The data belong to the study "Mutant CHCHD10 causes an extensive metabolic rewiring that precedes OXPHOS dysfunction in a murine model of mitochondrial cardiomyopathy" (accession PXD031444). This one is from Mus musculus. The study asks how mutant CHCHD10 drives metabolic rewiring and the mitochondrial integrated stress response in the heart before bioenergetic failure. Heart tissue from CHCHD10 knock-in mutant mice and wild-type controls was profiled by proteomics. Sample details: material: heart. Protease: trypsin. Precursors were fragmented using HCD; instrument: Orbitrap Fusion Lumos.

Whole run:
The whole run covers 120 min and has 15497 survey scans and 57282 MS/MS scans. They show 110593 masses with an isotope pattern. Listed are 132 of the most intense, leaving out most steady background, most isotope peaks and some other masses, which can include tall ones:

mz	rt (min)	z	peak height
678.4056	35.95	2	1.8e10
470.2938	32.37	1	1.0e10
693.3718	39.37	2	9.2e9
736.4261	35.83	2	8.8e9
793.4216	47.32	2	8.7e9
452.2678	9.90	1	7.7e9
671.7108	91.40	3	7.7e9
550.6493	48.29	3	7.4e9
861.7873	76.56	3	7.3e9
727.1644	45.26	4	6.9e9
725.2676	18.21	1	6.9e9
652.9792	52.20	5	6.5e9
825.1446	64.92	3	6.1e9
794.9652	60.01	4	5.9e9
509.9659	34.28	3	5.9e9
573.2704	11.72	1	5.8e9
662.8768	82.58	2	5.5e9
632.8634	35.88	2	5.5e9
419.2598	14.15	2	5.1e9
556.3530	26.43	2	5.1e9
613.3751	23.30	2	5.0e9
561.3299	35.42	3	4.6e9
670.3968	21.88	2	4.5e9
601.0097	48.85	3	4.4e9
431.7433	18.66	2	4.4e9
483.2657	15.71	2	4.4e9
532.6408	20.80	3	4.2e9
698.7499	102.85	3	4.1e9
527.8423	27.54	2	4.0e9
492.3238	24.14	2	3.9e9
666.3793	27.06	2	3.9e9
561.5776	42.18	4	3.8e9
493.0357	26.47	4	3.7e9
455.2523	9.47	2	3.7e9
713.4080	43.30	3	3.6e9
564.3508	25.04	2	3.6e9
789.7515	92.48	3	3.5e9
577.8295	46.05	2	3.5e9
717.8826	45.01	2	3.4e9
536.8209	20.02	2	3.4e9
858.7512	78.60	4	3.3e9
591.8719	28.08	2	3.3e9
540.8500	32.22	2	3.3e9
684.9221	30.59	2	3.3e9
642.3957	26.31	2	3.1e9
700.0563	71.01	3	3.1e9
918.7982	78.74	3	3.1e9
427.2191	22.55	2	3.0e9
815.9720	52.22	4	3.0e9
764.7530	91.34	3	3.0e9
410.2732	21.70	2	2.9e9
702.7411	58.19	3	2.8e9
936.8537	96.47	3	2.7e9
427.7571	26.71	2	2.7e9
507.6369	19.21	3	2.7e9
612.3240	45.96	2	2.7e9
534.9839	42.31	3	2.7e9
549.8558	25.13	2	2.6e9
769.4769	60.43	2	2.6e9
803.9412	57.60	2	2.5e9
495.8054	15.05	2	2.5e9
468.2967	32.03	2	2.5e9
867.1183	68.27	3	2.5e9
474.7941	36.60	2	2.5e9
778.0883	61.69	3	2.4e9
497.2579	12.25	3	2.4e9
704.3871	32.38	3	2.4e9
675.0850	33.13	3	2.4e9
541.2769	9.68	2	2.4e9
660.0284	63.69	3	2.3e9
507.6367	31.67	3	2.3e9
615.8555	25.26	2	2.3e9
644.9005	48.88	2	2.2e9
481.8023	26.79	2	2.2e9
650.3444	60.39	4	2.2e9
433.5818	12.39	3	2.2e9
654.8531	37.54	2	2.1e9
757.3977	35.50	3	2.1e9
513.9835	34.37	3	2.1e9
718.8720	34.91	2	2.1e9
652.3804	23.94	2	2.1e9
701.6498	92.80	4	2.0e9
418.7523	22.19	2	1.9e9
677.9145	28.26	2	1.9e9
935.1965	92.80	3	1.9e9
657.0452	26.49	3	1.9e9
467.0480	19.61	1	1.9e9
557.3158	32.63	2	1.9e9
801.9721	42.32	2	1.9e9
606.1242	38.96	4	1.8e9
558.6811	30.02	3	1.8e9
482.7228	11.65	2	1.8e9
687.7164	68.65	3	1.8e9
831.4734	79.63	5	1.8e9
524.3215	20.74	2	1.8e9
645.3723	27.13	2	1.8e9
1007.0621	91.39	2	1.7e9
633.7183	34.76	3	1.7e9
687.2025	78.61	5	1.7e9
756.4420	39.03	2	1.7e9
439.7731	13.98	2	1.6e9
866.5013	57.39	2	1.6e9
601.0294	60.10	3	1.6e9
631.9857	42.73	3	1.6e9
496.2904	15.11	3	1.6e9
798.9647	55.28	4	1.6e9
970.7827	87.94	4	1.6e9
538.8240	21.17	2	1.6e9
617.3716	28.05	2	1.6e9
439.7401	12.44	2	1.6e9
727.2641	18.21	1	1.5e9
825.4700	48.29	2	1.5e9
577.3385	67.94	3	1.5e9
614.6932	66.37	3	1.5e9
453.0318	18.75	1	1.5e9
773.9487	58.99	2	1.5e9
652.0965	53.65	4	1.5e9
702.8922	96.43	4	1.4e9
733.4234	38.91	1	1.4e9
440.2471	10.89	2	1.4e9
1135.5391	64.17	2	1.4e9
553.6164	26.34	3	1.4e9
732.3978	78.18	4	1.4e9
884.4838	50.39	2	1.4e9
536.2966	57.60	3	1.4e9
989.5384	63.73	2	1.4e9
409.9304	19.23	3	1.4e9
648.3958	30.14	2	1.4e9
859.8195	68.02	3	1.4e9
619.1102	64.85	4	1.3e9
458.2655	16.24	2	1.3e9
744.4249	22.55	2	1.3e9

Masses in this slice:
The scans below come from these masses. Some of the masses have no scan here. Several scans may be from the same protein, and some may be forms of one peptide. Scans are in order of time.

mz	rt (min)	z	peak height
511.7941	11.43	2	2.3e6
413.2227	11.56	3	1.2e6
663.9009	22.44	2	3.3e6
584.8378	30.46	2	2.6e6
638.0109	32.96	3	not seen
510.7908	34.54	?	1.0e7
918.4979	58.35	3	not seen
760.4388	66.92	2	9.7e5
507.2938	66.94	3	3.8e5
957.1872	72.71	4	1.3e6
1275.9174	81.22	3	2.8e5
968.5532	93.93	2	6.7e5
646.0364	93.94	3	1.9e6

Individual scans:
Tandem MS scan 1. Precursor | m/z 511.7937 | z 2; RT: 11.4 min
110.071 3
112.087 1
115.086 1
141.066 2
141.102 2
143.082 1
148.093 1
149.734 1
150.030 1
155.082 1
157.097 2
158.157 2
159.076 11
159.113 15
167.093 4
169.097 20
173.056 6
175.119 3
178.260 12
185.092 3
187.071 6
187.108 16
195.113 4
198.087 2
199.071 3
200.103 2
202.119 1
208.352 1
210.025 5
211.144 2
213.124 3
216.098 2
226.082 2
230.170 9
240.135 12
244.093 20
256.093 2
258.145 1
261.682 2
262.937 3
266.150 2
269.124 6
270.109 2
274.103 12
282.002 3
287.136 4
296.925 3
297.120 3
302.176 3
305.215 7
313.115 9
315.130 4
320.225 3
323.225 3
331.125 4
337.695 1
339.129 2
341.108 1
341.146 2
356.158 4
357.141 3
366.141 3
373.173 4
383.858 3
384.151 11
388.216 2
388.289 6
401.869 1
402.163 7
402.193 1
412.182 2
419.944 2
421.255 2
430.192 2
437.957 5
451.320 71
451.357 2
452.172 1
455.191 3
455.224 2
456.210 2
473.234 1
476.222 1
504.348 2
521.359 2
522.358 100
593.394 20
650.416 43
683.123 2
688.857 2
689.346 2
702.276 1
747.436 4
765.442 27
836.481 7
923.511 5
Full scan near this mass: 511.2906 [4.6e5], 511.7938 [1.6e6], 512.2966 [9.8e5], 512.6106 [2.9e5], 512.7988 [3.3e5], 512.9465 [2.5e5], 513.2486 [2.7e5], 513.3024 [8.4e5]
Labelled peaks:
- 451.32: y1
- 522.36: y2
- 593.39: y3
- 650.42: y4
- 765.44: y5
- 836.48: y6
- 923.51: y7
- 187.11: b2
- 258.15: b3
- 373.17: b4
- 430.19: b5
- 504.35: y2-H2O
- 747.44: y5-H2O
- 169.10: b2-H2O
- 240.14: b3-H2O
- 412.18: b5-H2O
- 159.11: a2
- 115.09: int AA-CO
- 141.07: int SA-H2O
- 143.08: int AA
- 159.08: int SA
- 173.06: int DG
- 187.07: int AD
- 200.10: int GAA
- 244.09: int ADG
- 256.09: int SAD-H2O
- 274.10: int SAD
- 315.13: int ADGA
- 331.13: int SADG
- 305.22: whole tag
Sequence: VSADGAAK(tmtpro), probability 99%
From: Non-histone chromosomal protein HMG-14 (Hmgn1, P18608)

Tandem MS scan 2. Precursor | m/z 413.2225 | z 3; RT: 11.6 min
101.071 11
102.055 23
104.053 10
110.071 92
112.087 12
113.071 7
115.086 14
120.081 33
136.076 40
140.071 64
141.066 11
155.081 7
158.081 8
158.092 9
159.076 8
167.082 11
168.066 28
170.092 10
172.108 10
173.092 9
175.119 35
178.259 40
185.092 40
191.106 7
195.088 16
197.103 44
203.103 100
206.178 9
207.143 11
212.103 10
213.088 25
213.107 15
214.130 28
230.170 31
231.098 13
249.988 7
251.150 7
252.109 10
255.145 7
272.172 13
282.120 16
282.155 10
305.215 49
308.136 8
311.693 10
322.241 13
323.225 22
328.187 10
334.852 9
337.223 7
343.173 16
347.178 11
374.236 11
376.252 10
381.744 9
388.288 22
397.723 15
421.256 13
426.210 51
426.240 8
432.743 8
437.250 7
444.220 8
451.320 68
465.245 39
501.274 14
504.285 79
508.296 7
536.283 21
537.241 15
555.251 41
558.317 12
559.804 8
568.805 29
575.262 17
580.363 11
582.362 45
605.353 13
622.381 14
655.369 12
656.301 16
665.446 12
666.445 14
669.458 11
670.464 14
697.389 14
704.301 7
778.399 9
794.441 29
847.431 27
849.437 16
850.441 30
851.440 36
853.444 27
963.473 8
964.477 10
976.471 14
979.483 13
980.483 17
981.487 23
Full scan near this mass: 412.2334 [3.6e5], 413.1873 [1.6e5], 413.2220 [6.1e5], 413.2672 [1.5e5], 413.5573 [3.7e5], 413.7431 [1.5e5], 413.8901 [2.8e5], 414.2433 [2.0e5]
Labelled peaks:
- 451.32: y1
- 582.36: y2
- 697.39: y3
- 794.44: y4
- 397.72: y4 2+
- 504.29: y6 2+
- 568.81: y7 2+
- 231.10: b2
- 444.22: b4
- 656.30: b6
- 559.80: y7-H2O 2+
- 213.09: b2-H2O
- 426.21: b4-H2O
- 203.10: a2
- 343.17: int EGR
- 102.06: E immonium
- 104.05: M immonium
- 112.09: R-NH3 immonium
- 305.22: whole tag
Sequence: TEGRPDMK(tmtpro), probability 99%
From: Apolipoprotein M (Apom, Q9Z1R3)

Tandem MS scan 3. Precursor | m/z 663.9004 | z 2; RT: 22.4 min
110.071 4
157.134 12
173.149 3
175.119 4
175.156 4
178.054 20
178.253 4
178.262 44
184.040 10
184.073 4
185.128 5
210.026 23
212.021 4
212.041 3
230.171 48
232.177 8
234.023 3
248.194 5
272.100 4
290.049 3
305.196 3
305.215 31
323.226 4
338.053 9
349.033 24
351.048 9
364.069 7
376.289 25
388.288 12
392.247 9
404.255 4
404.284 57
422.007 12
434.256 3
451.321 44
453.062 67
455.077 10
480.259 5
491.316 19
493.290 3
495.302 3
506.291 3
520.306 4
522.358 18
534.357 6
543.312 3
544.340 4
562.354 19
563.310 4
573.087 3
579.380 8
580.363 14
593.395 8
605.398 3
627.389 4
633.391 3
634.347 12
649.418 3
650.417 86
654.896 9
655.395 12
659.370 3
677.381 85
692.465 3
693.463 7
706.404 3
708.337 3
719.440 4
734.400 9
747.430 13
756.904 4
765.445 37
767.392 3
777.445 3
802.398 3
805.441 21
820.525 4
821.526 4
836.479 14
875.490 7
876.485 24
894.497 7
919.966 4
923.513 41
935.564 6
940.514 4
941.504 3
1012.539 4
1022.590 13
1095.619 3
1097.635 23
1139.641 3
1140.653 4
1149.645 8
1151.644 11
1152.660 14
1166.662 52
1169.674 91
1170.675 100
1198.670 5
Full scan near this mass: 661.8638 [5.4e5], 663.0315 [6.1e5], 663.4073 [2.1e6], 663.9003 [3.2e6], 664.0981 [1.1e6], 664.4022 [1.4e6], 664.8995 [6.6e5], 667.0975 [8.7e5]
Compared with scan 1, this peptide measures about 304.21 Da heavier. The peaks in common include scan 1's y1, y2, y3, y4, y5, y6 and y7. Shifted by that mass: that scan's b2 to 491.32, b3 to 562.35, b4 to 677.38, b5 to 734.40.
Labelled peaks:
- 451.32: y1
- 522.36: y2
- 593.40: y3
- 650.42: y4
- 765.45: y5
- 836.48: y6
- 923.51: y7
- 404.28: b1
- 491.32: b2
- 562.35: b3
- 677.38: b4
- 734.40: b5
- 805.44: b6
- 876.49: b7
- 633.39: y4-NH3
- 747.43: y5-H2O
- 544.34: b3-H2O
- 659.37: b4-H2O
- 376.29: a1
- 534.36: a3
- 706.40: a5
- 777.45: a6
- 654.90: parent-H2O 2+
- 305.22: whole tag
- 655.40: parent-H2O 2+ iso1
Sequence: (tmtpro)-VSADGAAK(tmtpro), probability 99%
From: Non-histone chromosomal protein HMG-14 (Hmgn1, P18608)
Probably mixed in: (tmtpro)-SNGAIQK(tmtpro), 2+, precursor 663.41. Ions: b2 506.29, b3 563.31, y2 579.38, b4 634.35, y3 692.47, y5 820.53, b6 875.49

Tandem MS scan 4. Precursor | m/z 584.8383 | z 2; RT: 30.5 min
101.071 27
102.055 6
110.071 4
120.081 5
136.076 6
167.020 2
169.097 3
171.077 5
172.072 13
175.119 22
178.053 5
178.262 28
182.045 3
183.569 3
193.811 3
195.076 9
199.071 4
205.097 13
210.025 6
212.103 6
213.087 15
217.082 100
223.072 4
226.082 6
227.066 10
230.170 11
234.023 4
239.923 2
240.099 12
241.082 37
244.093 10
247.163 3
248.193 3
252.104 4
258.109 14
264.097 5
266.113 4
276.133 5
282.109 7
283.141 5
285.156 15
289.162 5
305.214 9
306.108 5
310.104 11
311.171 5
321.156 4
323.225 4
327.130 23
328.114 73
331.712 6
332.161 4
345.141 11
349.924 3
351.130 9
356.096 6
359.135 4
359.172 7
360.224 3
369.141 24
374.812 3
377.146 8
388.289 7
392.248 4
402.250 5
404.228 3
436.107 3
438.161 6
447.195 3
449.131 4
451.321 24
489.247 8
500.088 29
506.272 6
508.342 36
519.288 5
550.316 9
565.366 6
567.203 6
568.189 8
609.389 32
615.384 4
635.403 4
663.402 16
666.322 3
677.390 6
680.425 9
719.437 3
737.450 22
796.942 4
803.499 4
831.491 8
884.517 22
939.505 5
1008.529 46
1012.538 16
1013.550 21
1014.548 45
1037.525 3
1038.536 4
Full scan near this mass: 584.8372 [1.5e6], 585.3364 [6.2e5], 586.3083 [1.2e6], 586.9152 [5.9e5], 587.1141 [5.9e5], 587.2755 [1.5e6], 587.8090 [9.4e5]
Labelled peaks:
- 175.12: y1
- 506.27: y4
- 392.25: b1
- 550.32: b3
- 663.40: b4
- 831.49: b6
- 321.16: y2-NH3
- 489.25: y4-NH3
- 635.40: a4
- 803.50: a6
- 136.08: Y immonium
- 305.21: whole tag
Sequence: (tmtpro)-SASLPAYR, probability 90%
From: Actin-binding LIM protein 3 (Ablim3, Q69ZX8)

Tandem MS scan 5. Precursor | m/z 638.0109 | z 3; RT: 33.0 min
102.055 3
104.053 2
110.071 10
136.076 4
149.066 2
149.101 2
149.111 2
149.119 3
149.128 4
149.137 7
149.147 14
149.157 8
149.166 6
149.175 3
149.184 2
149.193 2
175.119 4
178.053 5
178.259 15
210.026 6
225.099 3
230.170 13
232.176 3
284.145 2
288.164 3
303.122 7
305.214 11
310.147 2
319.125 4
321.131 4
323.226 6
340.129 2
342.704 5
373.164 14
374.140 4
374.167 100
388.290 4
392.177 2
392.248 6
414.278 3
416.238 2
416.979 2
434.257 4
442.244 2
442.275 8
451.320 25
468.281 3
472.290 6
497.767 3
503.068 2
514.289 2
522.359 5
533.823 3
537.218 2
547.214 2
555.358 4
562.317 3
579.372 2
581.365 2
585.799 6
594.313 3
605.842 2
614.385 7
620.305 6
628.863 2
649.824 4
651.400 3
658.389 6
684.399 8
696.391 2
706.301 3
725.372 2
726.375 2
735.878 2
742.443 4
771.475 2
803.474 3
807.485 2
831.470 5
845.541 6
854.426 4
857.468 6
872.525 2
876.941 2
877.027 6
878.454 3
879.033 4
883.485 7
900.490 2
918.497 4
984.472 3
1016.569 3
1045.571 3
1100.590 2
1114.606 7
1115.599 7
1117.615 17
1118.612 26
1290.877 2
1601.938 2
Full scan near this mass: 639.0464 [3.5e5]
Labelled peaks:
- 451.32: y1
- 614.39: y2
- 742.44: y3
- 857.47: y4
- 497.77: y5 2+
- 735.88: y9 2+
- 442.28: b1
- 555.36: b2
- 684.40: b3
- 342.70: b3 2+
- 831.47: b4
- 416.24: b4 2+
- 918.50: b5
- 585.80: b7 2+
- 649.82: b8 2+
- 900.49: b5-H2O
- 414.28: a1
- 803.47: a4
- 102.06: E immonium
- 110.07: H immonium
- 136.08: Y immonium
- 305.21: whole tag
Sequence: (tmtpro)-HLEFSHDQYK(tmtpro), probability 99%
From: N-acetylneuraminate-9-phosphate synthase (Nans, Q99J77)

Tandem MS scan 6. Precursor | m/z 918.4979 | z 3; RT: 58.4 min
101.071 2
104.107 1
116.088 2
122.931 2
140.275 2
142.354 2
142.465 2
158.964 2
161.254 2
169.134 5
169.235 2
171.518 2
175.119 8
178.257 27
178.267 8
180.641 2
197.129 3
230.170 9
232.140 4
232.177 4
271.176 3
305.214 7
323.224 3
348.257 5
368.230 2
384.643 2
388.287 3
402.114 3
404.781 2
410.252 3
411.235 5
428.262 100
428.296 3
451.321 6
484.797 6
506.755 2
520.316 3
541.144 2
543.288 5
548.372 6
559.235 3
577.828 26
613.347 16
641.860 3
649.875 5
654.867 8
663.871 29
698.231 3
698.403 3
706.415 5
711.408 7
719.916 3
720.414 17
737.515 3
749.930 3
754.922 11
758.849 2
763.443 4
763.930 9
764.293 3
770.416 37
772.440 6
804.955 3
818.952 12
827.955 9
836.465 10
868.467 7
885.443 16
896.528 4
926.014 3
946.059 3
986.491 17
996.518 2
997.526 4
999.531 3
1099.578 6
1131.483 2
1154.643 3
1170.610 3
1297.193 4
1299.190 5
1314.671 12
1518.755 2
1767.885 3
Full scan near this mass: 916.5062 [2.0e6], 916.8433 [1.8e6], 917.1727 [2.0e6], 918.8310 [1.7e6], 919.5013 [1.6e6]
Labelled peaks:
- 175.12: y1
- 232.14: y2
- 428.26: y4
- 543.29: y5
- 770.42: y7
- 885.44: y8
- 986.49: y9
- 1099.58: y10
- 1314.67: y12
- 737.52: b1
- 404.78: b2 2+
- 484.80: b3 2+
- 520.32: b4 2+
- 1154.64: b5
- 577.83: b5 2+
- 613.35: b6 2+
- 663.87: b7 2+
- 720.41: b8 2+
- 763.93: b9 2+
- 827.96: b10 2+
- 410.25: y4-H2O
- 411.24: y4-NH3
- 1767.89: y17-H2O
- 654.87: b7-H2O 2+
- 711.41: b8-H2O 2+
- 754.92: b9-H2O 2+
- 818.95: b10-H2O 2+
- 926.01: b12-H2O 2+
- 169.13: int PV-CO
- 197.13: int PV
- 101.07: Q immonium
- 305.21: whole tag
Sequence: (tmtpro)-K(tmtpro)AC(cam)ADATLSQITN(deam)NIDPVGR, probability 98%
From: Guanine nucleotide-binding protein G(I)/G(S)/G(T) subunit beta-1 (Gnb1, P62874)

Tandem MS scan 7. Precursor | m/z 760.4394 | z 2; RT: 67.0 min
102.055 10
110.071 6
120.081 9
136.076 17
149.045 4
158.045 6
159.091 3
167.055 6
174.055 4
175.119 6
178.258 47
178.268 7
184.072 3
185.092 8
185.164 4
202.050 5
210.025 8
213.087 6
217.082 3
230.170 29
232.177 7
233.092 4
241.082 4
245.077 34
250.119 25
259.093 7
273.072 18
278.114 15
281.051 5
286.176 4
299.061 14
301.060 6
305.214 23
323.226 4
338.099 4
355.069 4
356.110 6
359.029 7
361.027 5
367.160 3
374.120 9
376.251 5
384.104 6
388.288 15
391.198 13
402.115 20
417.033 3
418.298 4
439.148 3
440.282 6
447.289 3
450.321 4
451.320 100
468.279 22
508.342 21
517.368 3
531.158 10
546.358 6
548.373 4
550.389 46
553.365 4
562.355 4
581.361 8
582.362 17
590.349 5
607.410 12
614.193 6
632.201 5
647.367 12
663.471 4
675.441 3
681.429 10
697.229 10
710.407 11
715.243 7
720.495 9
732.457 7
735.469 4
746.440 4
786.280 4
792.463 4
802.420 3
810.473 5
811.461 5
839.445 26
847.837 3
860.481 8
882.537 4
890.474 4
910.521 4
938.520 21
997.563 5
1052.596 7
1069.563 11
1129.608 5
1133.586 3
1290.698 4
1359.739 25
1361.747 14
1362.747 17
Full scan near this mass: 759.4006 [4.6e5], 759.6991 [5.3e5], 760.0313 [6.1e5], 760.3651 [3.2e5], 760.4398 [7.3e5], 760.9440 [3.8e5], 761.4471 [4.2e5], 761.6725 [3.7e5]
Labelled peaks:
- 451.32: y1
- 582.36: y2
- 681.43: y3
- 810.47: y4
- 1052.60: y6
- 468.28: b1
- 581.36: b2
- 710.41: b3
- 839.45: b4
- 938.52: b5
- 1069.56: b6
- 792.46: y4-H2O
- 440.28: a1
- 553.37: a2
- 910.52: a5
- 102.06: E immonium
- 136.08: Y immonium
- 305.21: whole tag
Sequence: (tmtpro)-YLEEVMK(tmtpro), probability 99%
From: Phosphoacetylglucosamine mutase (Pgm3, Q9CYR6)

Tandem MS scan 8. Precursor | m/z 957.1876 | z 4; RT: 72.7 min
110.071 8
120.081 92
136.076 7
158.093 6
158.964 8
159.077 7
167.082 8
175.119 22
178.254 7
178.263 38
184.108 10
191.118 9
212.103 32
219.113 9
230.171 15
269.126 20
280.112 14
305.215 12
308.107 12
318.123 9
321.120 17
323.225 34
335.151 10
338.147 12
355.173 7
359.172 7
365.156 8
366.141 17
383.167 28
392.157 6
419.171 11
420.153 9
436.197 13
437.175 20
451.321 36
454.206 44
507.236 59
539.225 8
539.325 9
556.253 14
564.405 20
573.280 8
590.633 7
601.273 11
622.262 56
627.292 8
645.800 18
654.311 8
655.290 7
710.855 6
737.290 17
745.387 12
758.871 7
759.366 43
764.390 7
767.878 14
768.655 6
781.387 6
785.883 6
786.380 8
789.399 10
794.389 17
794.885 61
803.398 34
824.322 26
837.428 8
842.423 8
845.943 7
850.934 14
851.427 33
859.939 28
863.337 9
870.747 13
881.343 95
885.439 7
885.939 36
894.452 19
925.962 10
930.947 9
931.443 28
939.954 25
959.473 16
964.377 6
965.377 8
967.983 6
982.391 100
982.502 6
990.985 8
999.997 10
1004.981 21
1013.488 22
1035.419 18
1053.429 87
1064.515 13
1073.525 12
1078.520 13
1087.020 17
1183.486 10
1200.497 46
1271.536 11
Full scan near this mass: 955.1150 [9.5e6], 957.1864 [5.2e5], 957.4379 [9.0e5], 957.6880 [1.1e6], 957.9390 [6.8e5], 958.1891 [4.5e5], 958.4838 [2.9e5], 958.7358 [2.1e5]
Labelled peaks:
- 175.12: y1
- 335.15: y2
- 436.20: y3
- 507.24: y4
- 622.26: y5
- 737.29: y6
- 824.32: y7
- 881.34: y8
- 982.39: y9
- 1053.43: y10
- 1200.50: y11
- 1271.54: y12
- 654.31: b9 2+
- 710.86: b10 2+
- 767.88: b11 2+
- 803.40: b12 2+
- 859.94: b13 2+
- 939.95: b14 2+
- 1013.49: b15 2+
- 1087.02: b16 2+
- 158.09: y1-NH3
- 318.12: y2-NH3
- 419.17: y3-NH3
- 863.34: y8-H2O
- 964.38: y9-H2O
- 1035.42: y10-H2O
- 645.80: b9-NH3 2+
- 758.87: b11-H2O 2+
- 759.37: b11-NH3 2+
- 794.39: b12-H2O 2+
- 794.89: b12-NH3 2+
- 850.93: b13-H2O 2+
- 851.43: b13-NH3 2+
- 930.95: b14-H2O 2+
- 931.44: b14-NH3 2+
- 1004.98: b15-NH3 2+
- 159.08: int TG
- 184.11: int PN-CO
- 191.12: int AF-CO
- 212.10: int PN
- 219.11: int AF
- 269.13: int PNG
- 280.11: int C(cam)F-CO
- 308.11: int C(cam)F
- 359.17: int FPN
- 383.17: int PNGN
- 454.21: int PNGNA
- 601.27: int PNGNAF
- 110.07: H immonium
- 120.08: F immonium
- 305.22: whole tag
Sequence: (tmtpro)-QTFTGHESDINAIC(cam)FFPNGNAFATGSDDATC(cam)R, probability 99%
From: Guanine nucleotide-binding protein G(I)/G(S)/G(T) subunit beta-1 (Gnb1, P62874)

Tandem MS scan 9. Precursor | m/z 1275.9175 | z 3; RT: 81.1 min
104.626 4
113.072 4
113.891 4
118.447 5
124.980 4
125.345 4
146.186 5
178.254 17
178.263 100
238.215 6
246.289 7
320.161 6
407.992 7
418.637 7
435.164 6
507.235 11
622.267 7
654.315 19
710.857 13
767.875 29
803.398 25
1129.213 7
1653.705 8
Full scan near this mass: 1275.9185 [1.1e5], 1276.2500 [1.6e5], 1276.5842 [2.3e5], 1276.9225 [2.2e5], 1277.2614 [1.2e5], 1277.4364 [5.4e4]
The same neutral mass as scan 8, at another charge, but 8 min later. The peaks in common include that scan's b9 2+, b10 2+, b11 2+, b12 2+, y4 and y5.
Labelled peaks:
- 507.24: y4
- 622.27: y5
- 1653.71: y16
- 654.32: b9 2+
- 710.86: b10 2+
- 767.88: b11 2+
- 803.40: b12 2+
- 320.16: int FAT
Sequence: (tmtpro)-QTFTGHESDINAIC(cam)FFPNGNAFATGSDDATC(cam)R, probability 60%
From: Guanine nucleotide-binding protein G(I)/G(S)/G(T) subunit beta-1 (Gnb1, P62874), if the peptide is right

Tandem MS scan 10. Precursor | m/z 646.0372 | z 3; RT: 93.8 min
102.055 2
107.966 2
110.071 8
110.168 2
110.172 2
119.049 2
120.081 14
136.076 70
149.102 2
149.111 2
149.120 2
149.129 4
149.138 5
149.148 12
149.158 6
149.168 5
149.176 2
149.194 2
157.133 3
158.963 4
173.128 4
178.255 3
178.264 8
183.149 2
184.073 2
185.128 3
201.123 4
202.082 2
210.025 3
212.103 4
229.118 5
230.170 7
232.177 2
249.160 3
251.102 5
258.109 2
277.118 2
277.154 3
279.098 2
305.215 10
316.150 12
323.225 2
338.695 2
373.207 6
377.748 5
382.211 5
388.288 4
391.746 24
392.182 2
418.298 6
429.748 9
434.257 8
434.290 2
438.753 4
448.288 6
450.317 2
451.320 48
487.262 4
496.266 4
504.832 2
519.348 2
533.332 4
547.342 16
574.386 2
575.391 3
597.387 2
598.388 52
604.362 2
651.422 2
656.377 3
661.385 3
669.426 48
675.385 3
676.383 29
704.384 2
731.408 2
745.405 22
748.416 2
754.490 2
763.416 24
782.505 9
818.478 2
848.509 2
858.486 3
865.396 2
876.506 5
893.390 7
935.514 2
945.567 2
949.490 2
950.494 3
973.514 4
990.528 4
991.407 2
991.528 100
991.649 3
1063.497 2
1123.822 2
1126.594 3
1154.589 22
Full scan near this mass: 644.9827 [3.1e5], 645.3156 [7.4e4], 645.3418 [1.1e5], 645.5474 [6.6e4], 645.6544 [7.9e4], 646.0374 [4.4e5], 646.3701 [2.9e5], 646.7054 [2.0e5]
Labelled peaks:
- 451.32: y1
- 598.39: y2
- 669.43: y3
- 782.51: y4
- 945.57: y5
- 434.26: b1
- 547.34: b2
- 676.38: b3
- 763.42: b4
- 876.51: b5
- 991.53: b6
- 1154.59: b7
- 434.29: y1-NH3
- 745.41: b4-H2O
- 858.49: b5-H2O
- 973.51: b6-H2O
- 519.35: a2
- 848.51: a5
- 1126.59: a7
- 157.13: int LA-CO
- 173.13: int SL-CO
- 185.13: int LA
- 201.12: int SL
- 229.12: int LD
- 249.16: int YL-CO
- 251.10: int DY-CO
- 277.15: int YL
- 279.10: int DY
- 316.15: int SLD
- 392.18: int LDY
- 102.06: E immonium
- 120.08: F immonium
- 136.08: Y immonium
- 305.22: whole tag
Sequence: (tmtpro)-ELESLDYLAFK(tmtpro), probability 99%
From: Catenin alpha-3 (Ctnna3, Q65CL1)

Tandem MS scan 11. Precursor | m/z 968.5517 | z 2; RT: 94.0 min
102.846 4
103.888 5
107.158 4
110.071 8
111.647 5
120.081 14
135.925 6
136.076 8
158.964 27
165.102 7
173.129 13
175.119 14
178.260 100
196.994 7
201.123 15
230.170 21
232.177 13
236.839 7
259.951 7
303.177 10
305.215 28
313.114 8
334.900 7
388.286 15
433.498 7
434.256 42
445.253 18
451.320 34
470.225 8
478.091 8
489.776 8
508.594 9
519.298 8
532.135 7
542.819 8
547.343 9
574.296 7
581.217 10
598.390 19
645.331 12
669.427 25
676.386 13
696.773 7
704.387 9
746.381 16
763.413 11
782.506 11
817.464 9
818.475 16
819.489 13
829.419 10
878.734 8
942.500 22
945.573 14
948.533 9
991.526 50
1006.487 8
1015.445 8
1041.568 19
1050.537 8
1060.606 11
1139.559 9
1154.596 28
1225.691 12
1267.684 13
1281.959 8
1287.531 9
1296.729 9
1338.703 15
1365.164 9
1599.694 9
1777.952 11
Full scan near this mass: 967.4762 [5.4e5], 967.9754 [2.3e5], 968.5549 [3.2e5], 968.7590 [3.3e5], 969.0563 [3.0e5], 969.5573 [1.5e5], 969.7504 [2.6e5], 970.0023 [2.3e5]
The same neutral mass as scan 10, at another charge and at about the same time. Recurring here: that scan's b4, b6, b7, y1, y2, y3, y4 and y5.
Labelled peaks:
- 451.32: y1
- 598.39: y2
- 669.43: y3
- 782.51: y4
- 945.57: y5
- 1060.61: y6
- 434.26: b1
- 547.34: b2
- 676.39: b3
- 763.41: b4
- 991.53: b6
- 1154.60: b7
- 1267.68: b8
- 1338.70: b9
- 120.08: F immonium
- 136.08: Y immonium
- 305.22: whole tag
Sequence: (tmtpro)-ELESLDYLAFK(tmtpro), probability 99%
From: Catenin alpha-3 (Ctnna3, Q65CL1)

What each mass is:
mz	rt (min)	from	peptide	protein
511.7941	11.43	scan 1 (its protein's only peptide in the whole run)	VSADGAAK(tmtpro)	Hmgn1 (rests on one peptide)
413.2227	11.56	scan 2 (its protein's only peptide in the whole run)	TEGRPDMK(tmtpro)	Apom (rests on one peptide)
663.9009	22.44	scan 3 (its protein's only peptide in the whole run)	(tmtpro)-VSADGAAK(tmtpro)	Hmgn1 (rests on one peptide)
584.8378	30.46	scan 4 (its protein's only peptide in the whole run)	(tmtpro)-SASLPAYR	Ablim3 (rests on one peptide)
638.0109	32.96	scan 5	(tmtpro)-HLEFSHDQYK(tmtpro)	Nans
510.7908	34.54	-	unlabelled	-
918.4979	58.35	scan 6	(tmtpro)-K(tmtpro)AC(cam)ADATLSQITN(deam)NIDPVGR	Gnb1
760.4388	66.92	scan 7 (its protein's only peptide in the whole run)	(tmtpro)-YLEEVMK(tmtpro)	Pgm3 (rests on one peptide)
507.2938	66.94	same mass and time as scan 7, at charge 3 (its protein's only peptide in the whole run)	(tmtpro)-YLEEVMK(tmtpro)	Pgm3 (rests on one peptide)
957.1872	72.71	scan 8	(tmtpro)-QTFTGHESDINAIC(cam)FFPNGNAFATGSDDATC(cam)R	Gnb1
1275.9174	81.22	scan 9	(tmtpro)-QTFTGHESDINAIC(cam)FFPNGNAFATGSDDATC(cam)R (uncertain)	Gnb1, if the peptide is right
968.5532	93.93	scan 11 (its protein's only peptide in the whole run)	(tmtpro)-ELESLDYLAFK(tmtpro)	Ctnna3 (rests on one peptide)
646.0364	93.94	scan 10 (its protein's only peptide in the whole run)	(tmtpro)-ELESLDYLAFK(tmtpro)	Ctnna3 (rests on one peptide)

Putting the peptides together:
- Scans 6 and 8: 2 peptides of Guanine nucleotide-binding protein G(I)/G(S)/G(T) subunit beta-1 (Gnb1, P62874). These scans cover residues 23-42 and 220-251 of its 340 residues. Scan 9 may belong here too.